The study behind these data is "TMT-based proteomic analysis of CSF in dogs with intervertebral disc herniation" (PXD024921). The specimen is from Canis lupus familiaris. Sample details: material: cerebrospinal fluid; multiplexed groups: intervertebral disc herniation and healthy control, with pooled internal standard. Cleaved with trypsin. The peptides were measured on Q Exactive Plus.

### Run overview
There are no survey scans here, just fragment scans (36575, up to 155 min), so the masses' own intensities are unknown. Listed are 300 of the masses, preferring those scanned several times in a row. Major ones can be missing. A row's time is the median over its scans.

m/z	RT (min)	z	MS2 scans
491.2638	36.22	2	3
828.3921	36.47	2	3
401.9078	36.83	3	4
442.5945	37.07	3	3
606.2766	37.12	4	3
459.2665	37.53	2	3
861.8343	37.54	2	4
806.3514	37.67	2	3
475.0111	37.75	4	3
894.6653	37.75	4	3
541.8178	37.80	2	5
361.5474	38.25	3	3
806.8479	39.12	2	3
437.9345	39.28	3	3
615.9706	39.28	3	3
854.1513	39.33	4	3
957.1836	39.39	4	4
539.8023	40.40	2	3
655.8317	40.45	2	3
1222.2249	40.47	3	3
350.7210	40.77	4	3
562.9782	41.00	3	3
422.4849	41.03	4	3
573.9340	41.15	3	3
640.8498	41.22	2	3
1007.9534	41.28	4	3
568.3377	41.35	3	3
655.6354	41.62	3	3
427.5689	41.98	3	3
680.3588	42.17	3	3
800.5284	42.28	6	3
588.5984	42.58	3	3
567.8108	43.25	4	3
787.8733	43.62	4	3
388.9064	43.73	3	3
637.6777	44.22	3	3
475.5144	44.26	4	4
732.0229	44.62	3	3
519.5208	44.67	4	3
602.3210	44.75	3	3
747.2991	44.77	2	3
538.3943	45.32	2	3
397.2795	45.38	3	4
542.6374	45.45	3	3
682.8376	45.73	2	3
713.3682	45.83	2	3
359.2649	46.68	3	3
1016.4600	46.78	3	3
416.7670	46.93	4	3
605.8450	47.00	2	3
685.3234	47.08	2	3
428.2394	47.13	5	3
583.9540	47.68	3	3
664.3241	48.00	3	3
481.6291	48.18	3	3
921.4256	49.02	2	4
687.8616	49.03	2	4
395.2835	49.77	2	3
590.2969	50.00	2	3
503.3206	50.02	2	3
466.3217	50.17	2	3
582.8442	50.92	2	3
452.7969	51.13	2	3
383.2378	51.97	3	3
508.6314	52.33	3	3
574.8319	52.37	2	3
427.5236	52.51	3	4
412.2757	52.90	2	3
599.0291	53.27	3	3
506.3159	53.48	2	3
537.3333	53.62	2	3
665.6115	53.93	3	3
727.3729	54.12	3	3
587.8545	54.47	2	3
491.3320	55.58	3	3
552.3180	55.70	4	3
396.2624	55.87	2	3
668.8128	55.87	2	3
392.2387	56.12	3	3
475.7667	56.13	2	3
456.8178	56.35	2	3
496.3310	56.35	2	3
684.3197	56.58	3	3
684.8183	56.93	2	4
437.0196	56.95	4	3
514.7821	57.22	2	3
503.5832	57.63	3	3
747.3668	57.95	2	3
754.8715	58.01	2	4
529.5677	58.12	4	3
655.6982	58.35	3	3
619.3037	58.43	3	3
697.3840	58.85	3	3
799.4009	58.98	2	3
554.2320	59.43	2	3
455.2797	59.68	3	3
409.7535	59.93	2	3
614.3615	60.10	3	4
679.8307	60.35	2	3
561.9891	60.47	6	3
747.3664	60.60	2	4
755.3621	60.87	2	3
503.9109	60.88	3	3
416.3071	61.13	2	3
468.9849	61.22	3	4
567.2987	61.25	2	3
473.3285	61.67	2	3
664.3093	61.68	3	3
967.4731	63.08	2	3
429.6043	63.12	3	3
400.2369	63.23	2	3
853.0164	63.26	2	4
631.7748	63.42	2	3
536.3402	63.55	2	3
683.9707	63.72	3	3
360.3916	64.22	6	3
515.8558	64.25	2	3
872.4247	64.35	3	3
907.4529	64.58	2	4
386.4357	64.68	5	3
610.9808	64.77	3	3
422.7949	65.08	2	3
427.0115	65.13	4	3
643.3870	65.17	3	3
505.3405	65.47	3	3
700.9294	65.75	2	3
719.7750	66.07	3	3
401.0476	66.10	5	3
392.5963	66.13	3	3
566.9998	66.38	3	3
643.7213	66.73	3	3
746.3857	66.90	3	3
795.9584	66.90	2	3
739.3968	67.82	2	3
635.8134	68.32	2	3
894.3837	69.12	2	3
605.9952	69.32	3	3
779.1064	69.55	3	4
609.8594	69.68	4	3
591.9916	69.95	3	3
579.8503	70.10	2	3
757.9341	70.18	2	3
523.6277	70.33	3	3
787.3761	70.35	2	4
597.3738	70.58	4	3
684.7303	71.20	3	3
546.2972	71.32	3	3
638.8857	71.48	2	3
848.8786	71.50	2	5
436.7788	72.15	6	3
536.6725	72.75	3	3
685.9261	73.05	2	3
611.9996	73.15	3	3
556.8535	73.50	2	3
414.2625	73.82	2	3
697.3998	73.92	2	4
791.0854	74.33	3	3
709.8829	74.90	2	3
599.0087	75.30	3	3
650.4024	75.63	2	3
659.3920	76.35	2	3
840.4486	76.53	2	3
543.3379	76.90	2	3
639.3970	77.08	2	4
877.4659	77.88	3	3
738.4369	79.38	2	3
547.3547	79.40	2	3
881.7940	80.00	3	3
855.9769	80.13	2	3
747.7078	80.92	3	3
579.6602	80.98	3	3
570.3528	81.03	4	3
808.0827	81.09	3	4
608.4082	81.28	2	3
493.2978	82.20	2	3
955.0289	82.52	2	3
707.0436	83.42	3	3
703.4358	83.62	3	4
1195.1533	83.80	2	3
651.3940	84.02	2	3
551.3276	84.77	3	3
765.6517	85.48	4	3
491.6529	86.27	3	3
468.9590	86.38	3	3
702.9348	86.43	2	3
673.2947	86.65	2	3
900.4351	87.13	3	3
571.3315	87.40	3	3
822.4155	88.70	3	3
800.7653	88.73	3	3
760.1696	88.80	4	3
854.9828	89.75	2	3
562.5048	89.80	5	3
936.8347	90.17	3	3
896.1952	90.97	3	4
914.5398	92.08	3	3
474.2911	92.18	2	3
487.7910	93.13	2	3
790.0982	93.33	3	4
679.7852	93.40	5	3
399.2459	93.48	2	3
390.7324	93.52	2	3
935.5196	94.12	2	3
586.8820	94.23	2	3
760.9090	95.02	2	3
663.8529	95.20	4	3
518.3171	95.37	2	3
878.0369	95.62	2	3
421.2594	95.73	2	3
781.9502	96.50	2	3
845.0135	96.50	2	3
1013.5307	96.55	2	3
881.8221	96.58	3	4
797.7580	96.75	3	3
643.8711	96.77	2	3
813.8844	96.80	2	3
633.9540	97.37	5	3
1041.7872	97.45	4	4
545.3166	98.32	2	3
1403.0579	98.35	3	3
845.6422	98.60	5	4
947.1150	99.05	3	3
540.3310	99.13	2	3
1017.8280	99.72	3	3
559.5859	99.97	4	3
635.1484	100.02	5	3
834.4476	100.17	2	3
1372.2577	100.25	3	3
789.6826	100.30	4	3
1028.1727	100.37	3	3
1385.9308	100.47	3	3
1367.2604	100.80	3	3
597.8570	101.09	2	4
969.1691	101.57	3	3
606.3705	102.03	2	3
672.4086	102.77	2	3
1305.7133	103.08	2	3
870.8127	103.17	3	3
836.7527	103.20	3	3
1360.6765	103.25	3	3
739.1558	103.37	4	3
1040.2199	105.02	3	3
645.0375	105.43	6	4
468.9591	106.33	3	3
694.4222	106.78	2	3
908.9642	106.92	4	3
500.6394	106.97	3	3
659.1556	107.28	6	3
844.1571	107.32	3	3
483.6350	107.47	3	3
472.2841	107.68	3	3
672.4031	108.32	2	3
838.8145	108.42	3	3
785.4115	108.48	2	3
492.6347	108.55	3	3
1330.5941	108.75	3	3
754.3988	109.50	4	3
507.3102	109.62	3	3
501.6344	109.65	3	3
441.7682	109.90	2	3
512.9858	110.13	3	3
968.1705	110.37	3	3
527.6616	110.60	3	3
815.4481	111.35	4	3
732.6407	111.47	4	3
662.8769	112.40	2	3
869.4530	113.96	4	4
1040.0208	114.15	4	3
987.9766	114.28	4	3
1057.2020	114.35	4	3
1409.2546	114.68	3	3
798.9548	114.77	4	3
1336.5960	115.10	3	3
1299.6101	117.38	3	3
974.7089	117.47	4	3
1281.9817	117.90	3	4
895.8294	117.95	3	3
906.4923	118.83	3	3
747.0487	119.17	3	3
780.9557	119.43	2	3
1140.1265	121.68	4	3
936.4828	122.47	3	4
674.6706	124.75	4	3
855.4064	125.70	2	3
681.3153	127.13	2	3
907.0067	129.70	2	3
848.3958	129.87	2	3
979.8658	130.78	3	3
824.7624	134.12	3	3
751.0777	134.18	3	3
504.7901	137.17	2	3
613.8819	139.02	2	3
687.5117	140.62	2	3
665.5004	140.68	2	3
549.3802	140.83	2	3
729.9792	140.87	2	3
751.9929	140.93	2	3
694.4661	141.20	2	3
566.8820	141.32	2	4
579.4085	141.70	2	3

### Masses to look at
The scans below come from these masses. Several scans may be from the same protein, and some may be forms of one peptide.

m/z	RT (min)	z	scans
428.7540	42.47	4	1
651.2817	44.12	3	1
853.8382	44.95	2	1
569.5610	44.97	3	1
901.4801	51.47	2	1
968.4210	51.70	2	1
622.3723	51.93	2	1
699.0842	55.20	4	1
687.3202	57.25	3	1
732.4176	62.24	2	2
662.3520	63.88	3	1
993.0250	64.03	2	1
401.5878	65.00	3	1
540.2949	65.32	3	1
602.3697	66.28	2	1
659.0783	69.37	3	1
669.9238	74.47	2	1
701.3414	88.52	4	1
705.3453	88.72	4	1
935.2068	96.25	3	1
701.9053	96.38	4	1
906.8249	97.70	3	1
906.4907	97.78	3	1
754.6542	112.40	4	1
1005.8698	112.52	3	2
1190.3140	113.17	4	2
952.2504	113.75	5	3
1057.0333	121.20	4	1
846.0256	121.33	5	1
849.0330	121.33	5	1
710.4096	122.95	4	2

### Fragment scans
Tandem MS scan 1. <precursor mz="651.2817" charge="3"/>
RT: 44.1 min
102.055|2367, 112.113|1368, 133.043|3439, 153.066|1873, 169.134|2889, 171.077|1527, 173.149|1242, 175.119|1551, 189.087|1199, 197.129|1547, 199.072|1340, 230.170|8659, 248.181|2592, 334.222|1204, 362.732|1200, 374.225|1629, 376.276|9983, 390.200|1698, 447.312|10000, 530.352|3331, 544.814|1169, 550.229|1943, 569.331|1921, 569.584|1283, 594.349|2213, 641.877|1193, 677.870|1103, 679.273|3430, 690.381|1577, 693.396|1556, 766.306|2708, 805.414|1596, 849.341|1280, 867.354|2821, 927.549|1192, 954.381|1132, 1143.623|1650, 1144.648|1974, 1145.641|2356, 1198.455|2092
Candidates:
  [TMT6plex]-C[Carbamidomethyl]C[Carbamidomethyl]ESTSEDC[Carbamidomethyl]M[Oxidation]AK[TMT6plex], probability 99%
Source protein: Vitamin D-binding protein (GC, A0A8P0TJY2)
Peak assignments: y1+ at 376.276, y2+ at 447.312, y3+ at 594.349, b1+ at 390.200, b2+ at 550.229, b3+ at 679.273, b4+ at 766.306, b5+ at 867.354, b6+ at 954.381, b8+ at 1198.455, y3-CH4SO+ at 530.352, y4-CH4SO+ at 690.381, b5-H2O+ at 849.341, int(ST-H2O) at 171.077, int(ST) at 189.087, E immonium at 102.055, C(cam) immonium at 133.043, tag ion at 230.170

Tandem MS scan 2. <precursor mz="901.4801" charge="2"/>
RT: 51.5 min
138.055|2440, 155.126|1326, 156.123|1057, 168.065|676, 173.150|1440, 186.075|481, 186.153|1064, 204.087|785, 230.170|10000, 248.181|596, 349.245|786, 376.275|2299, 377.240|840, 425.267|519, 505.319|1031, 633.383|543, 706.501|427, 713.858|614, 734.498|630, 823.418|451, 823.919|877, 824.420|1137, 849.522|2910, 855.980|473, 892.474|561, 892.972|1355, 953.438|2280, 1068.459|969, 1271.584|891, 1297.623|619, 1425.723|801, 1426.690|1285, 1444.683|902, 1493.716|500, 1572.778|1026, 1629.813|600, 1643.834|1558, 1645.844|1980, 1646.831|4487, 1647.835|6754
Candidates:
  [TMT6plex]-FK[TMT6plex]DC[Carbamidomethyl]C[Carbamidomethyl]QEK[TMT6plex], probability 99%
Source protein: Vitamin D-binding protein (GC, A0A8P0TJY2)
Peak assignments: y1+ at 376.275, y2+ at 505.319, y3+ at 633.383, y5+ at 953.438, y6+ at 1068.459, y7+ at 1425.723, b1+ at 377.240, b2+ at 734.498, b3+ at 849.522, b7+ at 1426.690, b7++ at 713.858, a1+ at 349.245, a2+ at 706.501, p-H2O++ at 892.474, p-NH3++ at 892.972, tag ion at 230.170

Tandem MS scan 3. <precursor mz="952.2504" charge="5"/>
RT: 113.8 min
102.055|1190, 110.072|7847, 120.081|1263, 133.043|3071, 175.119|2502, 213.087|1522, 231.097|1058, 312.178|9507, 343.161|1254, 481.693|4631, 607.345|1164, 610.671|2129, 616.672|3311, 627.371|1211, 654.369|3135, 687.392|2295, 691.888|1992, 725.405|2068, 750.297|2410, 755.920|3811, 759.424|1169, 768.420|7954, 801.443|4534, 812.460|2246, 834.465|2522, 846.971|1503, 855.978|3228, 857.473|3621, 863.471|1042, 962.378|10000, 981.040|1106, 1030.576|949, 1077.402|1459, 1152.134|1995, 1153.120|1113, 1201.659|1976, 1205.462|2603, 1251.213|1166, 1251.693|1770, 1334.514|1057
Candidates:
  [TMT6plex]-K[TMT6plex]FPSSTFEQISHLVNEVVSLTETC[Carbamidomethyl]C[Carbamidomethyl]AEGADPDC[Carbamidomethyl]YDHR, probability 99%
Source protein: Vitamin D-binding protein (GC, A0A8P0TJY2)
Peak assignments: y1+ at 175.119, y2+ at 312.178, y5+ at 750.297, y7+ at 962.378, y7++ at 481.693, y8+ at 1077.402, y10+ at 1205.462, y11+ at 1334.514, b7++ at 627.371, b8++ at 691.888, b9++ at 755.920, b10++ at 812.460, b11++ at 855.978, b12+++ at 616.672, b13++ at 981.040, b13+++ at 654.369, b14++ at 1030.576, b14+++ at 687.392, b15+++ at 725.405, b16++ at 1152.134, b16+++ at 768.420, b17++ at 1201.659, b17+++ at 801.443, b18+++ at 834.465, b19+++ at 863.471, b11-H2O++ at 846.971, int(DP) at 213.087, int(TE) at 231.097, int(VNE) at 343.161, E immonium at 102.055, H immonium at 110.072, F immonium at 120.081, C(cam) immonium at 133.043

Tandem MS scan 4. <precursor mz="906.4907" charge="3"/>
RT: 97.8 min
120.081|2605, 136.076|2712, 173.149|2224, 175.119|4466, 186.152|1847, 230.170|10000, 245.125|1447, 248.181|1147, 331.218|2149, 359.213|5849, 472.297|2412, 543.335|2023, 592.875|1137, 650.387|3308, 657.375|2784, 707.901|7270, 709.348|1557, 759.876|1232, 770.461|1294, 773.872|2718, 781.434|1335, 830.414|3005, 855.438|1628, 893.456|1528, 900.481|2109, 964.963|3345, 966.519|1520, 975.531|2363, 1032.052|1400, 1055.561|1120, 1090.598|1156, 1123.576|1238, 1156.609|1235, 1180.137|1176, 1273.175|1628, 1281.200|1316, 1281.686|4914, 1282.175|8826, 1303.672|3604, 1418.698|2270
Candidates:
  [TMT6plex]-ELANLGK[TMT6plex]DDFTSLSMVLYSR, probability 99%
Source protein: Vitamin D-binding protein (GC, A0A8P0TJY2)
Peak assignments: y1+ at 175.119, y7+ at 855.438, y9+ at 1055.561, y10+ at 1156.609, y11+ at 1303.672, y12+ at 1418.698, y19++ at 1180.137, b1+ at 359.213, b2+ at 472.297, b3+ at 543.335, b4+ at 657.375, b5+ at 770.461, b7++ at 592.875, b8++ at 650.387, b9++ at 707.901, b10++ at 781.434, b14++ at 975.531, y2-NH3+ at 245.125, b14-H2O++ at 966.519, b15-H2O++ at 1032.052, a1+ at 331.218, p-H2O+++ at 900.481, F immonium at 120.081, Y immonium at 136.076, tag ion at 230.170

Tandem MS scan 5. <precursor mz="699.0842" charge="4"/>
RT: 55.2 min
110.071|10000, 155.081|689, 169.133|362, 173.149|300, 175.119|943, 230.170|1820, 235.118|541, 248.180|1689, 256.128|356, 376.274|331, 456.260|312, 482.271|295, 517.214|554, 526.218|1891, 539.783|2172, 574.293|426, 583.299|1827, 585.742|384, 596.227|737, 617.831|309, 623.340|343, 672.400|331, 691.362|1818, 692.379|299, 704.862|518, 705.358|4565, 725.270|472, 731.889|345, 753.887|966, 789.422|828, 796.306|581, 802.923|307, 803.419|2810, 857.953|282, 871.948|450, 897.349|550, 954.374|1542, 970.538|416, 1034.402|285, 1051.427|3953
Candidates:
  [TMT6plex]-SC[Carbamidomethyl]EK[TMT6plex]DSPFPVHPGTAEC[Carbamidomethyl]C[Carbamidomethyl]TR, probability 99%
Source protein: Vitamin D-binding protein (GC, A0A8P0TJY2)
Peak assignments: y1+ at 175.119, y4+ at 596.227, y5+ at 725.270, y6+ at 796.306, y7+ at 897.349, y8+ at 954.374, y9+ at 1051.427, y9++ at 526.218, b4++ at 482.271, b5++ at 539.783, b6++ at 583.299, b8++ at 705.358, b9++ at 753.887, b10++ at 803.419, b11++ at 871.948, y9-NH3+ at 1034.402, y9-H2O++ at 517.214, y10-H2O++ at 585.742, b6-H2O++ at 574.293, int(PG) at 155.081, int(HP) at 235.118, int(PGT) at 256.128, H immonium at 110.071, tag ion at 230.170

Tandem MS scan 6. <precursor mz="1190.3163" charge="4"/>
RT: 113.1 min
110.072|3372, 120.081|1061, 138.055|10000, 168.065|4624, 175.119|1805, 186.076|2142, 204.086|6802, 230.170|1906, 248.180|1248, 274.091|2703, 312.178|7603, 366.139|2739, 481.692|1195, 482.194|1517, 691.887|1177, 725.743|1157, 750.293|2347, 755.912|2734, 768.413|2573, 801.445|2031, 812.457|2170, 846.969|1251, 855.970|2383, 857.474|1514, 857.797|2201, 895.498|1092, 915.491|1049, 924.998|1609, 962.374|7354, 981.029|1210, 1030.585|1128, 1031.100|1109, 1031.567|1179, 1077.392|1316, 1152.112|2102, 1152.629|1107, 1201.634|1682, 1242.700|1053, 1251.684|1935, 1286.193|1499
Candidates:
  [TMT6plex]-K[TMT6plex]FPSSTFEQISHLVNEVVSLTETC[Carbamidomethyl]C[Carbamidomethyl]AEGADPDC[Carbamidomethyl]YDHR at M+1, probability 85%
Source protein: Vitamin D-binding protein (GC, A0A8P0TJY2)
Peak assignments: y1+ at 175.119, y2+ at 312.178, y5+ at 750.293, y7+ at 962.374, y7++ at 481.692, y8+ at 1077.392, b8++ at 691.887, b9++ at 755.912, b10++ at 812.457, b11++ at 855.970, b13++ at 981.029, b14++ at 1030.585, b16++ at 1152.112, b16+++ at 768.413, b17++ at 1201.634, b17+++ at 801.445, b11-H2O++ at 846.969, b12-H2O++ at 915.491, b18-NH3++ at 1242.700, b19-NH3++ at 1286.193, H immonium at 110.072, F immonium at 120.081, tag ion at 230.170, y7++ iso1 at 482.194

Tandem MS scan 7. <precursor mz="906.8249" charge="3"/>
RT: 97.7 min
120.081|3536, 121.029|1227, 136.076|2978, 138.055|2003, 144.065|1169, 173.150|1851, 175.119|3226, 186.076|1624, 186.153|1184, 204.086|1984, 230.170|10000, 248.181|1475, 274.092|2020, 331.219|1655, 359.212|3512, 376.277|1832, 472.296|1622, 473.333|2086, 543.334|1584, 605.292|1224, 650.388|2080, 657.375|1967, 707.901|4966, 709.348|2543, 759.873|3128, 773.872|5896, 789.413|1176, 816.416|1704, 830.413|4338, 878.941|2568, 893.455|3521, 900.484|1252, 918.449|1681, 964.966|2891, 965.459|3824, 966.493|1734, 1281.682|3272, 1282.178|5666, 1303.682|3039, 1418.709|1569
Candidates:
  [TMT6plex]-ELANLGK[TMT6plex]DDFTSLSMVLYSR at M+1, probability 90%
Source protein: Vitamin D-binding protein (GC, A0A8P0TJY2)
Peak assignments: y1+ at 175.119, y11+ at 1303.682, y12+ at 1418.709, b1+ at 359.212, b2+ at 472.296, b3+ at 543.334, b4+ at 657.375, b8++ at 650.388, b9++ at 707.901, a1+ at 331.219, p-H2O+++ at 900.484, F immonium at 120.081, Y immonium at 136.076, tag ion at 230.170

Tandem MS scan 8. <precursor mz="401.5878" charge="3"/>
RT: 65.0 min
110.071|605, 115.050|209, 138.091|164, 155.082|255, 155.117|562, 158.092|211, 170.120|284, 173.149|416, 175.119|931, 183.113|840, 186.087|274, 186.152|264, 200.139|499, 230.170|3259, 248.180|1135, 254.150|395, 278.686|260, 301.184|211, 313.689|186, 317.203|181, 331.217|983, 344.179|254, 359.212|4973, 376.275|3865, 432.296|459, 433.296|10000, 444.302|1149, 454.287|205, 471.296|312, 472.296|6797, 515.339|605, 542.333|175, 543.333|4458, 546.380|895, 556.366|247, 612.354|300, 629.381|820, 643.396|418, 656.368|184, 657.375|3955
Against scan 4, this peptide measures about 1514.71 Da lighter. Shared peaks include that scan's b1+, b2+, b3+ and b4+.
Candidates:
  [TMT6plex]-ELANLGK[TMT6plex], probability 99%
Source protein: Vitamin D-binding protein (GC, A0A8P0TJY2)
Peak assignments: y1+ at 376.275, y2+ at 433.296, y3+ at 546.380, b1+ at 359.212, b2+ at 472.296, b3+ at 543.333, b4+ at 657.375, y4-NH3+ at 643.396, b2-H2O+ at 454.287, a1+ at 331.217, a2+ at 444.302, a3+ at 515.339, a4+ at 629.381, int(AN-CO) at 158.092, int(AN) at 186.087, tag ion at 230.170

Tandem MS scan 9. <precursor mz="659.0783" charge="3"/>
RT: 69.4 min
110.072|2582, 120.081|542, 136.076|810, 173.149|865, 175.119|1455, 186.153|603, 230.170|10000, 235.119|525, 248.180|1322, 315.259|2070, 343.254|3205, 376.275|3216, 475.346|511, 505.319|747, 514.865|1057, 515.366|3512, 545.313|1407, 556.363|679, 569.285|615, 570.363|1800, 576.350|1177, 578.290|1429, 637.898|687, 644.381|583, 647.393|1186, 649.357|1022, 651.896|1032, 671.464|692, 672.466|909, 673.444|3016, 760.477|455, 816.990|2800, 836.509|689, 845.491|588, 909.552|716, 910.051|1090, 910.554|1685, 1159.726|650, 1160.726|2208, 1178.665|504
Candidates:
  [TMT6plex]-LPVK[TMT6plex]NEYPSIK[TMT6plex], probability 90%
Source protein: NPC intracellular cholesterol transporter 2 (NPC2, Q28895)
Peak assignments: y1+ at 376.275, y4+ at 673.444, y5+ at 836.509, y10++ at 816.990, b1+ at 343.254, b6++ at 570.363, b7++ at 651.896, a1+ at 315.259, Y immonium at 136.076, tag ion at 230.170

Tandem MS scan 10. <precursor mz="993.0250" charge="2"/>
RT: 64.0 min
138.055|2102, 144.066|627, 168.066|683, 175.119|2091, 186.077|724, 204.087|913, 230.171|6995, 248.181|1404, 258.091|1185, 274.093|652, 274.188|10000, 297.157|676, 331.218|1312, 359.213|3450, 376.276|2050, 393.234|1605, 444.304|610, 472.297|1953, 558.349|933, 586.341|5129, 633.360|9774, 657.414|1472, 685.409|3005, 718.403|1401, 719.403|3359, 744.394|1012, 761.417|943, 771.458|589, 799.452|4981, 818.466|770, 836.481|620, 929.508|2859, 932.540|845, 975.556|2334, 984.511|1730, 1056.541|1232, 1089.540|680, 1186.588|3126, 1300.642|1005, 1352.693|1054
Candidates:
  [TMT6plex]-ELNVNPC[Carbamidomethyl]PAQPC[Carbamidomethyl]K[TMT6plex], probability 99%
Source protein: NPC intracellular cholesterol transporter 2 (NPC2, Q28895)
Peak assignments: y1+ at 376.276, y3+ at 633.360, y4+ at 761.417, y6+ at 929.508, y7+ at 1089.540, y8+ at 1186.588, y9+ at 1300.642, b1+ at 359.213, b2+ at 472.297, b3+ at 586.341, b4+ at 685.409, b5+ at 799.452, b7+ at 1056.541, b10+ at 1352.693, y4-NH3+ at 744.394, a1+ at 331.218, a2+ at 444.304, a3+ at 558.349, a4+ at 657.414, a5+ at 771.458, p-NH3++ at 984.511, int(PC[Carbamidomethyl]) at 258.091, int(PAQ) at 297.157, tag ion at 230.171

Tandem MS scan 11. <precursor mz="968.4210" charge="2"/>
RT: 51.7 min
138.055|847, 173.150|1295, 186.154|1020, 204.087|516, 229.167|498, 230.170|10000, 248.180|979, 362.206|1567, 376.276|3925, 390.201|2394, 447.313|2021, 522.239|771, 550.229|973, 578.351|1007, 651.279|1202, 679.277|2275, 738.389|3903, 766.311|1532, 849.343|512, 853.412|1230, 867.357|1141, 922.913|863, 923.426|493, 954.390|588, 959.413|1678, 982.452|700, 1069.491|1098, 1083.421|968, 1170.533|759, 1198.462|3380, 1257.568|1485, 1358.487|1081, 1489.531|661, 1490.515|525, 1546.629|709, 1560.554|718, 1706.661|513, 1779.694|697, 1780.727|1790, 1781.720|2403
Compared with scan 1, this peptide measures about 16.00 Da lighter. The peaks in common include scan 1's b2+, b3+, b4+, b5+, b6+, b8+, y1+ and y2+. Moved by the same mass: scan 1's y3+ to 578.351.
Candidates:
  [TMT6plex]-C[Carbamidomethyl]C[Carbamidomethyl]ESTSEDC[Carbamidomethyl]MAK[TMT6plex], probability 99%
Source protein: Vitamin D-binding protein (GC, A0A8P0TJY2)
Peak assignments: y1+ at 376.276, y2+ at 447.313, y3+ at 578.351, y4+ at 738.389, y5+ at 853.412, y6+ at 982.452, y7+ at 1069.491, y8+ at 1170.533, y9+ at 1257.568, y11+ at 1546.629, b1+ at 390.201, b2+ at 550.229, b3+ at 679.277, b4+ at 766.311, b5+ at 867.357, b6+ at 954.390, b7+ at 1083.421, b8+ at 1198.462, b9+ at 1358.487, b10+ at 1489.531, b11+ at 1560.554, b5-H2O+ at 849.343, a1+ at 362.206, a2+ at 522.239, a3+ at 651.279, p-H2O++ at 959.413, tag ion at 230.170

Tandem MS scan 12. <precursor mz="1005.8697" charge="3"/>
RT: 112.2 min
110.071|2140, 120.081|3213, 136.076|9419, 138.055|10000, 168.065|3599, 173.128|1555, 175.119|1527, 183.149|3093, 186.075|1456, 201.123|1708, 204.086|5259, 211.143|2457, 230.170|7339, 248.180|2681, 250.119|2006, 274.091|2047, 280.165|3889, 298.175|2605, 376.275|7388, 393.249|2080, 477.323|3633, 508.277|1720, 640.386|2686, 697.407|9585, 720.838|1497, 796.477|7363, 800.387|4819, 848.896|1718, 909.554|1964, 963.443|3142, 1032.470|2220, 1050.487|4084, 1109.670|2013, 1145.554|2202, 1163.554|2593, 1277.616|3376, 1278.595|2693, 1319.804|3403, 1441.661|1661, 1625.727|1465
Candidates:
  [TMT6plex]-FMYEYSINYGQAPLSLLVGYTK[TMT6plex], probability 99%
Source protein: Vitamin D-binding protein (GC, A0A8P0TJY2)
Peak assignments: y1+ at 376.275, y2+ at 477.323, y3+ at 640.386, y4+ at 697.407, y5+ at 796.477, y6+ at 909.554, y8+ at 1109.670, y10+ at 1319.804, b2+ at 508.277, b4+ at 800.387, b5+ at 963.443, b6+ at 1050.487, b7+ at 1163.554, b8+ at 1277.616, b11+ at 1625.727, b6-H2O+ at 1032.470, b7-H2O+ at 1145.554, int(SI-CO) at 173.128, int(PL-CO) at 183.149, int(SI) at 201.123, int(PL) at 211.143, int(PLS-H2O) at 280.165, int(PLS) at 298.175, F immonium at 120.081, Y immonium at 136.076, tag ion at 230.170

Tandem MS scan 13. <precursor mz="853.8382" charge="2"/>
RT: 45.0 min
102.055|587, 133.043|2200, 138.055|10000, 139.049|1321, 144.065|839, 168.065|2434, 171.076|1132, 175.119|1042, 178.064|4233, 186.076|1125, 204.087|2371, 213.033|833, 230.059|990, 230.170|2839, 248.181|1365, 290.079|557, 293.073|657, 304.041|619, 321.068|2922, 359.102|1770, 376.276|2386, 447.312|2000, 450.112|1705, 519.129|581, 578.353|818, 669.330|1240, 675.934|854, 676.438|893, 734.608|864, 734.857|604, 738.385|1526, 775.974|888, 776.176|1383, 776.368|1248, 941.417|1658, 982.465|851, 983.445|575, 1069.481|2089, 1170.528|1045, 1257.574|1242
Relative to scan 11, the neutral mass is about 229.17 Da lighter. Recurring here: that scan's y1+, y2+, y3+, y4+, y6+, y7+, y8+ and y9+. Moved by the same mass: scan 11's b2+ to 321.068, b3+ to 450.112.
Candidates:
  C[Carbamidomethyl]C[Carbamidomethyl]ESTSEDC[Carbamidomethyl]MAK[TMT6plex], probability 99%
Source protein: Vitamin D-binding protein (GC, A0A8P0TJY2)
Peak assignments: y1+ at 376.276, y2+ at 447.312, y3+ at 578.353, y4+ at 738.385, y6+ at 982.465, y7+ at 1069.481, y8+ at 1170.528, y9+ at 1257.574, b2+ at 321.068, b3+ at 450.112, b4-H2O+ at 519.129, a1+ at 133.043, a2+ at 293.073, E immonium at 102.055, tag ion at 230.170

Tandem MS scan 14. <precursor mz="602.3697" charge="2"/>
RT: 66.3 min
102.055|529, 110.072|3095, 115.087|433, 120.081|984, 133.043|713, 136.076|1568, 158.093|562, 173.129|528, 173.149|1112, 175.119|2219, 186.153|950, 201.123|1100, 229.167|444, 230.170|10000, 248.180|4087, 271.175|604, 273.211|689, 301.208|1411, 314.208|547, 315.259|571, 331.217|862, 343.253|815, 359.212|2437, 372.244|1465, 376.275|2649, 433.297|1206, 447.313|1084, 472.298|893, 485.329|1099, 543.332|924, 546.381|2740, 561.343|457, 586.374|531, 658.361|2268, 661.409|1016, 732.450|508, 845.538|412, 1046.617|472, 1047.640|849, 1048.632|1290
Relative to scan 8, this peptide measures about 0.98 Da heavier. Recurring here: that scan's b1+, b2+, b3+, y1+, y2+ and y3+. Shifted by that mass: that scan's b4+ to 658.361.
Candidates:
  [TMT6plex]-ELAN[Deamidated]LGK[TMT6plex], probability 99%
Source protein: Vitamin D-binding protein (GC, A0A8P0TJY2)
Peak assignments: y1+ at 376.275, y2+ at 433.297, y3+ at 546.381, y4+ at 661.409, y5+ at 732.450, y6+ at 845.538, b1+ at 359.212, b2+ at 472.298, b3+ at 543.332, b4+ at 658.361, a1+ at 331.217, E immonium at 102.055, tag ion at 230.170

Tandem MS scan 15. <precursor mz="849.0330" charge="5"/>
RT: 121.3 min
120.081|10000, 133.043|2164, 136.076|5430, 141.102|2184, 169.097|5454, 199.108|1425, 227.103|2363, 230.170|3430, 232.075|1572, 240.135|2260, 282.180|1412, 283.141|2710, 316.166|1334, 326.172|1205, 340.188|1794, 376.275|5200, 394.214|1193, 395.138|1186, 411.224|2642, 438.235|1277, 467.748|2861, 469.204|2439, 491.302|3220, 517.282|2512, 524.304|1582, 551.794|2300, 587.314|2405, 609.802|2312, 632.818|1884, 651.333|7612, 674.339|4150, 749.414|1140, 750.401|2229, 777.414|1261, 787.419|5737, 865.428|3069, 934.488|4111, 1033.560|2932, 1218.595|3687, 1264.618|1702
Candidates:
  [TMT6plex]-TPMDIFVC[Carbamidomethyl]AYFM[Oxidation]PAAPTPELPAIELPANADVC[Carbamidomethyl]DK[TMT6plex] at M+2, probability 60%
  [TMT6plex]-TPMDIFVC[Carbamidomethyl]AYFMP[Oxidation]AAPTPELPAIELPANADVC[Carbamidomethyl]DK[TMT6plex] at M+2, probability 5%
  [TMT6plex]-TPMDIFVC[Carbamidomethyl]AYFMPAAP[Oxidation]TPELPAIELPANADVC[Carbamidomethyl]DK[TMT6plex] at M+2, probability 5%
  [TMT6plex]-TPMDIFVC[Carbamidomethyl]AYFMPAAPTP[Oxidation]ELPAIELPANADVC[Carbamidomethyl]DK[TMT6plex] at M+2, probability 5%
Source protein: Vitamin D-binding protein (GC, A0A8P0TJY2), if the peptide is right
Peak assignments (best match): y1+ at 376.275, y2+ at 491.302, y3+ at 651.333, y3++ at 326.172, y4+ at 750.401, y5+ at 865.428, y9+ at 1218.595, y9++ at 609.802, b4+ at 674.339, b5+ at 787.419, b6+ at 934.488, b7+ at 1033.560, b9+ at 1264.618, int(PA-CO) at 141.102, int(PA) at 169.097, int(PT) at 199.108, int(PE) at 227.103, int(C[Carbamidomethyl]A) at 232.075, int(PAA) at 240.135, int(LPA) at 282.180, int(PAN) at 283.141, int(PEL) at 340.188, int(C[Carbamidomethyl]AY) at 395.138, int(ELPA) at 411.224, int(PAAPT) at 438.235, int(PANAD) at 469.204, int(PAIEL) at 524.304, F immonium at 120.081, C(cam) immonium at 133.043, Y immonium at 136.076, tag ion at 230.170

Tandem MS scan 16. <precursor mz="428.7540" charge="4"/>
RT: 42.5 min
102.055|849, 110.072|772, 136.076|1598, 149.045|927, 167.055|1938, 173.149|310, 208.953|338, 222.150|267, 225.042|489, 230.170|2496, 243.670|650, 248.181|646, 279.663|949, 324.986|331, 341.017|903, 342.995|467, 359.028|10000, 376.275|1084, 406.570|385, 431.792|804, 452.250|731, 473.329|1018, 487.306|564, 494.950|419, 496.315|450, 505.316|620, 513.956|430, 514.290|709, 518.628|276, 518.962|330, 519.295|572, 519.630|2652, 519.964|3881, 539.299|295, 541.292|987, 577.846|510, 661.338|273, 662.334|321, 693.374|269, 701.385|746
Candidates:
  [TMT6plex]-GRDYEK[TMT6plex]EK[TMT6plex], probability 99%
Source protein: Vitamin D-binding protein (GC, A0A8P0TJY2)
Peak assignments: y1+ at 376.275, y2+ at 505.316, y3++ at 431.792, y4++ at 496.315, y5++ at 577.846, b2++ at 222.150, b3++ at 279.663, y2-H2O+ at 487.306, b3-NH3+ at 541.292, E immonium at 102.055, Y immonium at 136.076, tag ion at 230.170

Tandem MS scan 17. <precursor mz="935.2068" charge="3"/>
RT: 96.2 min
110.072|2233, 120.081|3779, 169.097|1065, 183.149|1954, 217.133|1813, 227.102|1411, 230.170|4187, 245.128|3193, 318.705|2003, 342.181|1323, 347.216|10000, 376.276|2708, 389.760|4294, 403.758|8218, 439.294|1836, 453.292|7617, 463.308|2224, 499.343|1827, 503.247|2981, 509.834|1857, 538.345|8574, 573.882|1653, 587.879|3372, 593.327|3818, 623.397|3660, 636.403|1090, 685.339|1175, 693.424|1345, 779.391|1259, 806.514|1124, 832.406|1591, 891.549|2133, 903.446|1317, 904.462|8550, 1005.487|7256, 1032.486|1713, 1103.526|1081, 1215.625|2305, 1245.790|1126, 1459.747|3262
Candidates:
  [TMT6plex]-AVVHGIVLGVAVPFPIPEADGC[Carbamidomethyl]K[TMT6plex], probability 99%
Source protein: NPC intracellular cholesterol transporter 2 (NPC2, Q28895)
Peak assignments: y1+ at 376.276, y3+ at 593.327, y5+ at 779.391, y7+ at 1005.487, y7++ at 503.247, y9+ at 1215.625, y11+ at 1459.747, b3+ at 499.343, b4+ at 636.403, b4++ at 318.705, b5+ at 693.424, b5++ at 347.216, b6+ at 806.514, b6++ at 403.758, b7++ at 453.292, b8++ at 509.834, b9++ at 538.345, b10++ at 587.879, b11+ at 1245.790, b11++ at 623.397, int(PF-CO) at 217.133, int(PE) at 227.102, int(PF) at 245.128, int(PFP) at 342.181, H immonium at 110.072, F immonium at 120.081, tag ion at 230.170

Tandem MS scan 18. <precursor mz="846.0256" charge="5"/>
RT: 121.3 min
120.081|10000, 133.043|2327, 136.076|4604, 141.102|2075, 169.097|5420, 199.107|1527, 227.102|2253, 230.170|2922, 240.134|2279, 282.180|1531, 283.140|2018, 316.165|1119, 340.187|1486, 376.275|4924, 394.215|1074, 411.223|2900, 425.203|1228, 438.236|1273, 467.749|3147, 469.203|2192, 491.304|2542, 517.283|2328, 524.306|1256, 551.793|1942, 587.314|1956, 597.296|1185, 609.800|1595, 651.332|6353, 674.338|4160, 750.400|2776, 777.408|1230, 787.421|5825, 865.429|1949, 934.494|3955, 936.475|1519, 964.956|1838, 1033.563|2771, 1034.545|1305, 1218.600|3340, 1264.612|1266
Candidates:
  [TMT6plex]-TPMDIFVC[Carbamidomethyl]AYFMPAAPTPELPAIELPANADVC[Carbamidomethyl]DK[TMT6plex] at M+3, probability 90%
Source protein: Vitamin D-binding protein (GC, A0A8P0TJY2)
Peak assignments: y1+ at 376.275, y2+ at 491.304, y3+ at 651.332, y4+ at 750.400, y5+ at 865.429, y6+ at 936.475, y9+ at 1218.600, y9++ at 609.800, b4+ at 674.338, b5+ at 787.421, b6+ at 934.494, b7+ at 1033.563, b9+ at 1264.612, int(PA-CO) at 141.102, int(PA) at 169.097, int(PT) at 199.107, int(PE) at 227.102, int(PAA) at 240.134, int(LPA) at 282.180, int(PAN) at 283.140, int(PEL) at 340.187, int(ELPA) at 411.223, int(PTPE) at 425.203, int(PAAPT) at 438.236, int(PANAD) at 469.203, int(PAIEL) at 524.306, F immonium at 120.081, C(cam) immonium at 133.043, Y immonium at 136.076, tag ion at 230.170

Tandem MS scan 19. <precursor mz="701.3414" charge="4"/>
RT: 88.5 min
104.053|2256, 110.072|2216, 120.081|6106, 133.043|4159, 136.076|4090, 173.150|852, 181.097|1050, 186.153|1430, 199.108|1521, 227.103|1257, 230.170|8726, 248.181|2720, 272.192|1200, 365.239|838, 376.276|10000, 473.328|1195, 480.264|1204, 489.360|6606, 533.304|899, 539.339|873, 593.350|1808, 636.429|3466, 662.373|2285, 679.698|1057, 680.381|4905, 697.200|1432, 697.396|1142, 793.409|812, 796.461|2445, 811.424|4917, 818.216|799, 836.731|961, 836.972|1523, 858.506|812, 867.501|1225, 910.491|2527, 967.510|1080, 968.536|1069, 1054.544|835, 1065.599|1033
Candidates:
  [TMT6plex]-SYLSMVGSC[Carbamidomethyl]C[Carbamidomethyl]TSSSPTAC[Carbamidomethyl]FLK[TMT6plex] at M+1, probability 99%
Source protein: Vitamin D-binding protein (GC, A0A8P0TJY2)
Peak assignments: y1+ at 376.276, y2+ at 489.360, y3+ at 636.429, y4+ at 796.461, y5+ at 867.501, y6+ at 968.536, y7+ at 1065.599, y7++ at 533.304, b2+ at 480.264, b3+ at 593.350, b4+ at 680.381, b5+ at 811.424, b6+ at 910.491, b7+ at 967.510, b8+ at 1054.544, b4-H2O+ at 662.373, b5-H2O+ at 793.409, int(PT-H2O) at 181.097, int(PT) at 199.108, M immonium at 104.053, F immonium at 120.081, C(cam) immonium at 133.043, Y immonium at 136.076, tag ion at 230.170

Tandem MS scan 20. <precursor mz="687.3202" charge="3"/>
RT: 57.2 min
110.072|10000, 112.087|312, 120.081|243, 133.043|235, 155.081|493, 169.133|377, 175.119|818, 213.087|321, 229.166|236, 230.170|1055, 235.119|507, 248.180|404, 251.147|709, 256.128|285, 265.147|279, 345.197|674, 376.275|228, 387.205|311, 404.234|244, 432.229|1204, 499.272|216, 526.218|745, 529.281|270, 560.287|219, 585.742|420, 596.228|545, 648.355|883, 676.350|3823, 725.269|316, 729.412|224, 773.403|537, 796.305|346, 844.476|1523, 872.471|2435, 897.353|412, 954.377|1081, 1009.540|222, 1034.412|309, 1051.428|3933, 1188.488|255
Against scan 5, the neutral mass is about 733.37 Da lighter. Recurring here: scan 5's y1+, y4+, y5+, y6+, y7+, y8+, y9+ and y9++.
Candidates:
  [TMT6plex]-DSPFPVHPGTAEC[Carbamidomethyl]C[Carbamidomethyl]TR, probability 99%
Source protein: Vitamin D-binding protein (GC, A0A8P0TJY2)
Peak assignments: y1+ at 175.119, y4+ at 596.228, y5+ at 725.269, y6+ at 796.305, y7+ at 897.353, y8+ at 954.377, y9+ at 1051.428, y9++ at 526.218, y10+ at 1188.488, b1+ at 345.197, b2+ at 432.229, b3+ at 529.281, b4+ at 676.350, b5+ at 773.403, b6+ at 872.471, y9-NH3+ at 1034.412, y10-H2O++ at 585.742, a2+ at 404.234, a4+ at 648.355, a6+ at 844.476, int(PG) at 155.081, int(HP) at 235.119, int(PGT) at 256.128, H immonium at 110.072, R-NH3 immonium at 112.087, F immonium at 120.081, C(cam) immonium at 133.043, tag ion at 230.170

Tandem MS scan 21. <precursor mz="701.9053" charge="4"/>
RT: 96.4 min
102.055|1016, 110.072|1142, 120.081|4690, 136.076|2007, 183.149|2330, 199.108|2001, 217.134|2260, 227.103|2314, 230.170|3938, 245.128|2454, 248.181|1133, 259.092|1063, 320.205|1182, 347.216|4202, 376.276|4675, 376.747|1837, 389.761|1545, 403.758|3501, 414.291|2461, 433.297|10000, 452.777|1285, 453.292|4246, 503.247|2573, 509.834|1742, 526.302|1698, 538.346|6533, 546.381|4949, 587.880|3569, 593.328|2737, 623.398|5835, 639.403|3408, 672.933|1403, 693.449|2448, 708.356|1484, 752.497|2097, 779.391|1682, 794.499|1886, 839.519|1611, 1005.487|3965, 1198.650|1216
Candidates:
  [TMT6plex]-AVVHGIVLGVAVPFPIPEADGC[Carbamidomethyl]K[TMT6plex] at M+1, probability 99%
Source protein: NPC intracellular cholesterol transporter 2 (NPC2, Q28895)
Peak assignments: y1+ at 376.276, y3+ at 593.328, y4+ at 708.356, y5+ at 779.391, y7+ at 1005.487, y7++ at 503.247, b5++ at 347.216, b6++ at 403.758, b7++ at 453.292, b8++ at 509.834, b9++ at 538.346, b10++ at 587.880, b11++ at 623.398, b12++ at 672.933, int(PE-CO) at 199.108, int(PF-CO) at 217.134, int(PE) at 227.103, int(PF) at 245.128, E immonium at 102.055, H immonium at 110.072, F immonium at 120.081, tag ion at 230.170

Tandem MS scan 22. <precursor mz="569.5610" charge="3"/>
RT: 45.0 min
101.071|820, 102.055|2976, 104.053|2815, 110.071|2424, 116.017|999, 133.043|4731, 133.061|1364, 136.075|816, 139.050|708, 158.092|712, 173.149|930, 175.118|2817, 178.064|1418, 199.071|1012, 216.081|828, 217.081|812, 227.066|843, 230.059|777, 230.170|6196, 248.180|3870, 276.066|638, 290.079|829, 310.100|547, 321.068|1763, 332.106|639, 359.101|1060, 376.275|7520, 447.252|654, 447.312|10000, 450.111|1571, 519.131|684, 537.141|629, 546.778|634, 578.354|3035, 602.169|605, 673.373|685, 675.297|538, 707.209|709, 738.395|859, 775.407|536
Same neutral mass as scan 13, at another charge and at about the same time. The peaks in common include scan 13's b2+, b3+, y1+, y2+ and y3+.
Candidates:
  C[Carbamidomethyl]C[Carbamidomethyl]ESTSEDC[Carbamidomethyl]MAK[TMT6plex], probability 99%
Source protein: Vitamin D-binding protein (GC, A0A8P0TJY2)
Peak assignments: y1+ at 376.275, y2+ at 447.312, y3+ at 578.354, b2+ at 321.068, b3+ at 450.111, b4+ at 537.141, b4-H2O+ at 519.131, b6-H2O+ at 707.209, a1+ at 133.043, int(ES-H2O) at 199.071, int(ES) at 217.081, int(DC[Carbamidomethyl]) at 276.066, int(C[Carbamidomethyl]E) at 290.079, int(SED) at 332.106, E immonium at 102.055, M immonium at 104.053, tag ion at 230.170

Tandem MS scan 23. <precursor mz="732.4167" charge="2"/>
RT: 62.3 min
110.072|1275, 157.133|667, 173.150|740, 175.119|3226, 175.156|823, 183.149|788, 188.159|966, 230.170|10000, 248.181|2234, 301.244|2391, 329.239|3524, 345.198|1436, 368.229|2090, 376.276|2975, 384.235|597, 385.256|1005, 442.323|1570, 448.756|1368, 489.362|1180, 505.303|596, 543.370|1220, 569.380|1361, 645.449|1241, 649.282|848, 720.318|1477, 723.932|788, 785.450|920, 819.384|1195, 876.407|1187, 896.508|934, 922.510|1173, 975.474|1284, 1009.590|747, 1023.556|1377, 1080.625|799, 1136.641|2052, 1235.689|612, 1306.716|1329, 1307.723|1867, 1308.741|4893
Candidates:
  [TMT6plex]-DC[Carbamidomethyl]GSAVGVIK[TMT6plex], probability 99%
Source protein: NPC intracellular cholesterol transporter 2 (NPC2, Q28895)
Peak assignments: y1+ at 376.276, y2+ at 489.362, y4+ at 645.449, b1+ at 345.198, b4+ at 649.282, b5+ at 720.318, b6+ at 819.384, b7+ at 876.407, b8+ at 975.474, tag ion at 230.170

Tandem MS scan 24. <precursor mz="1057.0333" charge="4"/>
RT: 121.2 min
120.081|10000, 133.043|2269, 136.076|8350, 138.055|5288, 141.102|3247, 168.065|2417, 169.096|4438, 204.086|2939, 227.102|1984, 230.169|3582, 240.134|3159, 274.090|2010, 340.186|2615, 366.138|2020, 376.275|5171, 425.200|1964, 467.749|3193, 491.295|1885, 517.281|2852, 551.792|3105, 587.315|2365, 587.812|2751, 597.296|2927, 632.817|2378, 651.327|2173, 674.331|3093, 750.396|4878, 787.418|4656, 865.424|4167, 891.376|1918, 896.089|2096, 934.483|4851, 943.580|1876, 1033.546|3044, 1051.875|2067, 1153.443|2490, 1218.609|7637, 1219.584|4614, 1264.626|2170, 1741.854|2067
Candidates:
  [TMT6plex]-TPMDIFVC[Carbamidomethyl]AYFMPAAPTPELPAIELPANADVC[Carbamidomethyl]DK[TMT6plex] at M+2, probability 85%
Source protein: Vitamin D-binding protein (GC, A0A8P0TJY2)
Peak assignments: y1+ at 376.275, y2+ at 491.295, y3+ at 651.327, y4+ at 750.396, y5+ at 865.424, y9+ at 1218.609, y14+ at 1741.854, b4+ at 674.331, b5+ at 787.418, b6+ at 934.483, b7+ at 1033.546, b9+ at 1264.626, int(PA-CO) at 141.102, int(PA) at 169.096, int(PE) at 227.102, int(PAA) at 240.134, int(PEL) at 340.186, int(PTPE) at 425.200, F immonium at 120.081, C(cam) immonium at 133.043, Y immonium at 136.076, tag ion at 230.169

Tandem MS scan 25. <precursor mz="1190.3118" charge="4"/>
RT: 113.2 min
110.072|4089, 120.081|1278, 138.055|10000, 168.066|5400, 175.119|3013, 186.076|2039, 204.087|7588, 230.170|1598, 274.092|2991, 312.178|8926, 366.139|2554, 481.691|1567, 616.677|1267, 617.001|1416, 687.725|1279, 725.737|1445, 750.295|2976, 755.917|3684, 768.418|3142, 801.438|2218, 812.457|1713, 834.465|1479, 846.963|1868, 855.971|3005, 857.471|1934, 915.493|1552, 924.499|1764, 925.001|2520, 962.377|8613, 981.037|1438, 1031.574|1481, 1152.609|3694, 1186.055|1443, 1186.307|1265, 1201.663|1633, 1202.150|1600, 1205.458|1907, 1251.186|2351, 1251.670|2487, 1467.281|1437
Relative to scan 3, this peptide measures about 1.00 Da heavier. The peaks in common include that scan's b12+++, b13++, y1+, y2+, y5+, y7+, y7++ and y10+. Shifted by that mass, divided by the ion's charge: scan 3's b15+++ to 725.737, b16++ to 1152.609, b17++ to 1202.150.
Candidates:
  [TMT6plex]-K[TMT6plex]FPSSTFEQISHLVN[Deamidated]EVVSLTETC[Carbamidomethyl]C[Carbamidomethyl]AEGADPDC[Carbamidomethyl]YDHR, probability 55%
  [TMT6plex]-K[TMT6plex]FPSSTFEQISHLVNEVVSLTETC[Carbamidomethyl]C[Carbamidomethyl]AEGADPDC[Carbamidomethyl]YDHR at M+1, probability 25%
Source protein: Vitamin D-binding protein (GC, A0A8P0TJY2), if the peptide is right
Peak assignments (best match): y1+ at 175.119, y2+ at 312.178, y5+ at 750.295, y7+ at 962.377, y7++ at 481.691, y10+ at 1205.458, b9++ at 755.917, b10++ at 812.457, b11++ at 855.971, b12++ at 924.499, b12+++ at 616.677, b13++ at 981.037, b15+++ at 725.737, b16++ at 1152.609, b17++ at 1202.150, b18++ at 1251.670, b11-H2O++ at 846.963, b12-H2O++ at 915.493, p-NH3++++ at 1186.055, H immonium at 110.072, F immonium at 120.081, tag ion at 230.170, b12++ iso1 at 925.001, p-NH3++++ iso1 at 1186.307

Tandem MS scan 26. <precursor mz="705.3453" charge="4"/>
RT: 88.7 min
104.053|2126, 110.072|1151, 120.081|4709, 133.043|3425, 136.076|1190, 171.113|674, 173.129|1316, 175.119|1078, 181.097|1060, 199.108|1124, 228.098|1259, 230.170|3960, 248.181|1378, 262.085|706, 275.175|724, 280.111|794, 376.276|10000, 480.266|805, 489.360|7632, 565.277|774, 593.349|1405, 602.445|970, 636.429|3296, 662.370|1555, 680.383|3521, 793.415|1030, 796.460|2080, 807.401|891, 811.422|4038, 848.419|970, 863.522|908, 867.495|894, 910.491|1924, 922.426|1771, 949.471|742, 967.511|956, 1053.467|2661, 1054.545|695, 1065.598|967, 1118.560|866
Candidates:
  [TMT6plex]-SYLSMVGSC[Carbamidomethyl]C[Carbamidomethyl]TSSSP[Oxidation]TAC[Carbamidomethyl]FLK[TMT6plex] at M+1, probability 90%
Source protein: Vitamin D-binding protein (GC, A0A8P0TJY2)
Peak assignments: y1+ at 376.276, y2+ at 489.360, y3+ at 636.429, y4+ at 796.460, y5+ at 867.495, b2+ at 480.266, b3+ at 593.349, b4+ at 680.383, b5+ at 811.422, b6+ at 910.491, b7+ at 967.511, b8+ at 1054.545, b4-H2O+ at 662.370, b5-H2O+ at 793.415, int(C[Carbamidomethyl]T) at 262.085, M immonium at 104.053, F immonium at 120.081, C(cam) immonium at 133.043, Y immonium at 136.076, tag ion at 230.170

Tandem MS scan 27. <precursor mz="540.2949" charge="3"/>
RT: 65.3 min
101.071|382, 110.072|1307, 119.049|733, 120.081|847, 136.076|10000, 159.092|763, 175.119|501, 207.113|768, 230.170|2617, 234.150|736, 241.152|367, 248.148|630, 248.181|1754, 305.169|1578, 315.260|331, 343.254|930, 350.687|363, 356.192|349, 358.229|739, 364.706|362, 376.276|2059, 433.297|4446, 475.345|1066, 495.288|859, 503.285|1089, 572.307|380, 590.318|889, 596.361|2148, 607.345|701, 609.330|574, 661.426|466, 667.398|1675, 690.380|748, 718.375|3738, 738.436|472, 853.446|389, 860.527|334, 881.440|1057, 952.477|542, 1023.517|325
Candidates:
  [TMT6plex]-IC[Carbamidomethyl]SQYAAYGK[TMT6plex], probability 99%
Source protein: Vitamin D-binding protein (GC, A0A8P0TJY2)
Peak assignments: y1+ at 376.276, y2+ at 433.297, y3+ at 596.361, y4+ at 667.398, y5+ at 738.436, b1+ at 343.254, b2+ at 503.285, b3+ at 590.318, b4+ at 718.375, b5+ at 881.440, b6+ at 952.477, b7+ at 1023.517, b3-H2O+ at 572.307, a1+ at 315.260, a4+ at 690.380, a5+ at 853.446, Q immonium at 101.071, Y immonium at 136.076, tag ion at 230.170

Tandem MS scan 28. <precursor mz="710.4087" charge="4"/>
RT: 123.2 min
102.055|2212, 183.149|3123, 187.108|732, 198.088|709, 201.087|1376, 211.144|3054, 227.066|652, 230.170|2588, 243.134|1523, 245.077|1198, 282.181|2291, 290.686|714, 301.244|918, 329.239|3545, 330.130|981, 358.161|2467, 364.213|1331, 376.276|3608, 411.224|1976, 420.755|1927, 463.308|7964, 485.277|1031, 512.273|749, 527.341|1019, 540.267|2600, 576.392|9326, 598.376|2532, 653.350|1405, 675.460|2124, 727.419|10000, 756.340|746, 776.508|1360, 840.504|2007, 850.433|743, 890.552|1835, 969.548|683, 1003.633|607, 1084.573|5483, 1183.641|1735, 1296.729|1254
Candidates:
  [TMT6plex]-VPTAELEDVLPLAEEINTVLSK[TMT6plex], probability 99%
Source protein: Vitamin D-binding protein (GC, A0A8P0TJY2)
Peak assignments: y1+ at 376.276, y2+ at 463.308, y3+ at 576.392, y4+ at 675.460, y5+ at 776.508, y6+ at 890.552, y7+ at 1003.633, b1+ at 329.239, b3+ at 527.341, b4+ at 598.376, b5+ at 727.419, b6+ at 840.504, b7+ at 969.548, b8+ at 1084.573, b9+ at 1183.641, b10+ at 1296.729, a1+ at 301.244, int(LP-CO) at 183.149, int(AE) at 201.087, int(LP) at 211.144, int(ED-H2O) at 227.066, int(EL) at 243.134, int(ED) at 245.077, int(PLA) at 282.181, int(AEE) at 330.130, int(LED) at 358.161, int(PLAE) at 411.224, int(PTAEL) at 512.273, int(PLAEE) at 540.267, int(PLAEEI) at 653.350, E immonium at 102.055, tag ion at 230.170

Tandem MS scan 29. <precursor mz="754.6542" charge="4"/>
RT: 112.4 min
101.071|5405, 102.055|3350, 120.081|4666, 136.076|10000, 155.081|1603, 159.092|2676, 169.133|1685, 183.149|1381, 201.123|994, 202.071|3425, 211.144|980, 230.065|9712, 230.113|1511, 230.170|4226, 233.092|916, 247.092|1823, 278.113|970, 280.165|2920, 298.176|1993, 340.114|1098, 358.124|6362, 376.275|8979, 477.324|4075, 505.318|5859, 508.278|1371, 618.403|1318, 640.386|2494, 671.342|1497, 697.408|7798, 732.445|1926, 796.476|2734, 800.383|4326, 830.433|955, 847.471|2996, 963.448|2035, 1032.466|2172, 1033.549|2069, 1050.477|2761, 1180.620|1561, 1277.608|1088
Same neutral mass as scan 12, at another charge and at about the same time. Shared peaks include scan 12's b5+, b6+, b8+, y1+, y2+, y3+, y4+ and y5+.
Candidates:
  [TMT6plex]-FMYEYSINYGQAPLSLLVGYTK[TMT6plex], probability 99%
Source protein: Vitamin D-binding protein (GC, A0A8P0TJY2)
Peak assignments: y1+ at 376.275, y2+ at 477.324, y3+ at 640.386, y4+ at 697.408, y5+ at 796.476, b2+ at 508.278, b3+ at 671.342, b4+ at 800.383, b5+ at 963.448, b6+ at 1050.477, b8+ at 1277.608, b6-H2O+ at 1032.466, int(PL-CO) at 183.149, int(SI) at 201.123, int(PL) at 211.144, int(NY) at 278.113, int(PLS-H2O) at 280.165, int(PLS) at 298.176, Q immonium at 101.071, E immonium at 102.055, F immonium at 120.081, Y immonium at 136.076, tag ion at 230.170

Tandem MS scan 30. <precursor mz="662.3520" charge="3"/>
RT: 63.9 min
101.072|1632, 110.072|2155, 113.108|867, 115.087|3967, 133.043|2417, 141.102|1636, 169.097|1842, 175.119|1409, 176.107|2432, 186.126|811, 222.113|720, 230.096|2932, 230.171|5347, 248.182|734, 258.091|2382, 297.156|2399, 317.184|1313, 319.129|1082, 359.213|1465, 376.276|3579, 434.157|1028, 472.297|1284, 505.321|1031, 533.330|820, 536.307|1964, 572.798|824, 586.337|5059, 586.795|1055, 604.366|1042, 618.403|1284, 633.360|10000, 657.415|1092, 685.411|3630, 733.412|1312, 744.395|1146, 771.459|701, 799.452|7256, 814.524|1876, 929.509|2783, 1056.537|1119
Same neutral mass as scan 10, at another charge and at about the same time. The peaks in common include that scan's b2+, b3+, b4+, b5+, b7+, y1+, y3+ and y6+.
Candidates:
  [TMT6plex]-ELNVNPC[Carbamidomethyl]PAQPC[Carbamidomethyl]K[TMT6plex], probability 99%
Source protein: NPC intracellular cholesterol transporter 2 (NPC2, Q28895)
Peak assignments: y1+ at 376.276, y2+ at 536.307, y3+ at 633.360, y3++ at 317.184, y6+ at 929.509, b1+ at 359.213, b2+ at 472.297, b3+ at 586.337, b4+ at 685.411, b5+ at 799.452, b7+ at 1056.537, y4-NH3+ at 744.395, a4+ at 657.415, a5+ at 771.459, int(PA-CO) at 141.102, int(PA) at 169.097, int(PC[Carbamidomethyl]-CO) at 230.096, int(PC[Carbamidomethyl]) at 258.091, int(PAQ) at 297.156, Q immonium at 101.072, C(cam) immonium at 133.043, tag ion at 230.171

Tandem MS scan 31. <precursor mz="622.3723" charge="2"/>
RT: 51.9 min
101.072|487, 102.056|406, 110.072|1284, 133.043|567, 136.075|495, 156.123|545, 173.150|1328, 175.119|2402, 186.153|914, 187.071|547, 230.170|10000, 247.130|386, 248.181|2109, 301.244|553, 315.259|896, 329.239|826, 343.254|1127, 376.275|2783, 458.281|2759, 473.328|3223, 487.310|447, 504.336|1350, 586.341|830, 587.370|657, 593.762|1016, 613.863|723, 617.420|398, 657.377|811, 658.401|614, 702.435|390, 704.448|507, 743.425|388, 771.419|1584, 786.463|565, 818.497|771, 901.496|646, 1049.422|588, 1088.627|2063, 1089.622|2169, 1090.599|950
Candidates:
  [TMT6plex]-IDQANPK[TMT6plex], probability 99%
Source protein: Carbonic anhydrase (CA1, A0A8C0Z3W7)
Peak assignments: y1+ at 376.275, y2+ at 473.328, y3+ at 587.370, y4+ at 658.401, y5+ at 786.463, y6+ at 901.496, b1+ at 343.254, b2+ at 458.281, b3+ at 586.341, b4+ at 657.377, b5+ at 771.419, a1+ at 315.259, a5+ at 743.425, p-NH3++ at 613.863, Q immonium at 101.072, tag ion at 230.170

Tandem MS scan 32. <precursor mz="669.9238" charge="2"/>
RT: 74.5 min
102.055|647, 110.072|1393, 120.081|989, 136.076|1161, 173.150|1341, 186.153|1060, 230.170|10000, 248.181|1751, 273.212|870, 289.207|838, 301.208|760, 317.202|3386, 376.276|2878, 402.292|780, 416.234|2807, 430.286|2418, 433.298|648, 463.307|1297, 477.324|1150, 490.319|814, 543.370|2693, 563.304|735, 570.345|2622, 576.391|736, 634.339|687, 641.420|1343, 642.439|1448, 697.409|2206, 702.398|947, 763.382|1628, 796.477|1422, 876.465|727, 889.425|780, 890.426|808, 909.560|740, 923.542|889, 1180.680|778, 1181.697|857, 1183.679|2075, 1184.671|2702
Against scan 12, this peptide measures about 1676.75 Da lighter. The peaks in common include scan 12's y1+, y2+, y4+, y5+ and y6+.
Candidates:
  [TMT6plex]-SLLVGYTK[TMT6plex], probability 99%
Source protein: Vitamin D-binding protein (GC, A0A8P0TJY2)
Peak assignments: y1+ at 376.276, y2+ at 477.324, y4+ at 697.409, y5+ at 796.477, y6+ at 909.560, b1+ at 317.202, b2+ at 430.286, b3+ at 543.370, b4+ at 642.439, a1+ at 289.207, a2+ at 402.292, Y immonium at 136.076, tag ion at 230.170

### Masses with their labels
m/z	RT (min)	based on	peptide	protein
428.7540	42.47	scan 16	[TMT6plex]-GRDYEK[TMT6plex]EK[TMT6plex]	Vitamin D-binding protein (A0A8P0TJY2)
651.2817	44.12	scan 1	[TMT6plex]-C[Carbamidomethyl]C[Carbamidomethyl]ESTSEDC[Carbamidomethyl]M[Oxidation]AK[TMT6plex]	Vitamin D-binding protein (A0A8P0TJY2)
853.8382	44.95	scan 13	C[Carbamidomethyl]C[Carbamidomethyl]ESTSEDC[Carbamidomethyl]MAK[TMT6plex]	Vitamin D-binding protein (A0A8P0TJY2)
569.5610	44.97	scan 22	C[Carbamidomethyl]C[Carbamidomethyl]ESTSEDC[Carbamidomethyl]MAK[TMT6plex]	Vitamin D-binding protein (A0A8P0TJY2)
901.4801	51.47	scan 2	[TMT6plex]-FK[TMT6plex]DC[Carbamidomethyl]C[Carbamidomethyl]QEK[TMT6plex]	Vitamin D-binding protein (A0A8P0TJY2)
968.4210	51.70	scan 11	[TMT6plex]-C[Carbamidomethyl]C[Carbamidomethyl]ESTSEDC[Carbamidomethyl]MAK[TMT6plex]	Vitamin D-binding protein (A0A8P0TJY2)
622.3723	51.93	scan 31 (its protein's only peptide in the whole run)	[TMT6plex]-IDQANPK[TMT6plex]	CA1 (rests on one peptide)
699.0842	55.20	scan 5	[TMT6plex]-SC[Carbamidomethyl]EK[TMT6plex]DSPFPVHPGTAEC[Carbamidomethyl]C[Carbamidomethyl]TR	Vitamin D-binding protein (A0A8P0TJY2)
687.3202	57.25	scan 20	[TMT6plex]-DSPFPVHPGTAEC[Carbamidomethyl]C[Carbamidomethyl]TR	Vitamin D-binding protein (A0A8P0TJY2)
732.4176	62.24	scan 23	[TMT6plex]-DC[Carbamidomethyl]GSAVGVIK[TMT6plex]	NPC2
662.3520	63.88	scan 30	[TMT6plex]-ELNVNPC[Carbamidomethyl]PAQPC[Carbamidomethyl]K[TMT6plex]	NPC2
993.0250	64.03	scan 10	[TMT6plex]-ELNVNPC[Carbamidomethyl]PAQPC[Carbamidomethyl]K[TMT6plex]	NPC2
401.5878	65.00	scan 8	[TMT6plex]-ELANLGK[TMT6plex]	Vitamin D-binding protein (A0A8P0TJY2)
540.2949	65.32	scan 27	[TMT6plex]-IC[Carbamidomethyl]SQYAAYGK[TMT6plex]	Vitamin D-binding protein (A0A8P0TJY2)
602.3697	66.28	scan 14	[TMT6plex]-ELAN[Deamidated]LGK[TMT6plex]	Vitamin D-binding protein (A0A8P0TJY2)
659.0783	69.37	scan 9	[TMT6plex]-LPVK[TMT6plex]NEYPSIK[TMT6plex]	NPC2
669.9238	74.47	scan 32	[TMT6plex]-SLLVGYTK[TMT6plex]	Vitamin D-binding protein (A0A8P0TJY2)
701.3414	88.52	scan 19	[TMT6plex]-SYLSMVGSC[Carbamidomethyl]C[Carbamidomethyl]TSSSPTAC[Carbamidomethyl]FLK[TMT6plex] at M+1	Vitamin D-binding protein (A0A8P0TJY2)
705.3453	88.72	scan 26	[TMT6plex]-SYLSMVGSC[Carbamidomethyl]C[Carbamidomethyl]TSSSP[Oxidation]TAC[Carbamidomethyl]FLK[TMT6plex] at M+1	Vitamin D-binding protein (A0A8P0TJY2)
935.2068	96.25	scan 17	[TMT6plex]-AVVHGIVLGVAVPFPIPEADGC[Carbamidomethyl]K[TMT6plex]	NPC2
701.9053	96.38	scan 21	[TMT6plex]-AVVHGIVLGVAVPFPIPEADGC[Carbamidomethyl]K[TMT6plex] at M+1	NPC2
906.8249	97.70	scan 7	[TMT6plex]-ELANLGK[TMT6plex]DDFTSLSMVLYSR at M+1	Vitamin D-binding protein (A0A8P0TJY2)
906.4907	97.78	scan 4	[TMT6plex]-ELANLGK[TMT6plex]DDFTSLSMVLYSR	Vitamin D-binding protein (A0A8P0TJY2)
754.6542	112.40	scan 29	[TMT6plex]-FMYEYSINYGQAPLSLLVGYTK[TMT6plex]	Vitamin D-binding protein (A0A8P0TJY2)
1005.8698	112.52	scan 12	[TMT6plex]-FMYEYSINYGQAPLSLLVGYTK[TMT6plex]	Vitamin D-binding protein (A0A8P0TJY2)
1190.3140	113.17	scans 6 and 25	[TMT6plex]-K[TMT6plex]FPSSTFEQISHLVNEVVSLTETC[Carbamidomethyl]C[Carbamidomethyl]AEGADPDC[Carbamidomethyl]YDHR at M+1	Vitamin D-binding protein (A0A8P0TJY2)
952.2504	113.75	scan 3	[TMT6plex]-K[TMT6plex]FPSSTFEQISHLVNEVVSLTETC[Carbamidomethyl]C[Carbamidomethyl]AEGADPDC[Carbamidomethyl]YDHR	Vitamin D-binding protein (A0A8P0TJY2)
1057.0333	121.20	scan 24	[TMT6plex]-TPMDIFVC[Carbamidomethyl]AYFMPAAPTPELPAIELPANADVC[Carbamidomethyl]DK[TMT6plex] at M+2	Vitamin D-binding protein (A0A8P0TJY2)
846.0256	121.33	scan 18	[TMT6plex]-TPMDIFVC[Carbamidomethyl]AYFMPAAPTPELPAIELPANADVC[Carbamidomethyl]DK[TMT6plex] at M+3	Vitamin D-binding protein (A0A8P0TJY2)
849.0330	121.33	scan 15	[TMT6plex]-TPMDIFVC[Carbamidomethyl]AYFM[Oxidation]PAAPTPELPAIELPANADVC[Carbamidomethyl]DK[TMT6plex] at M+2 (uncertain)	Vitamin D-binding protein (A0A8P0TJY2), if the peptide is right
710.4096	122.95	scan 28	[TMT6plex]-VPTAELEDVLPLAEEINTVLSK[TMT6plex]	Vitamin D-binding protein (A0A8P0TJY2)

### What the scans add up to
- Scans 1, 2, 3, 4, 5, 6, 7, 8, 11, 12, 13, 14, 16, 18, 19, 20, 22, 24, 26, 27, 28, 29 and 32: 14 peptides of Vitamin D-binding protein (GC, A0A8P0TJY2). These scans cover residues 37-44, 48-104, 112-131, 176-218, 236-245, 260-293 and 313-354 of its 491 residues. Scans 15 and 25 may belong here too.
- Scans 9, 10, 17, 21, 23 and 30: 4 peptides of NPC intracellular cholesterol transporter 2 (NPC2, Q28895). These scans cover residues 26-48, 72-94 and 113-123 of its 149 residues.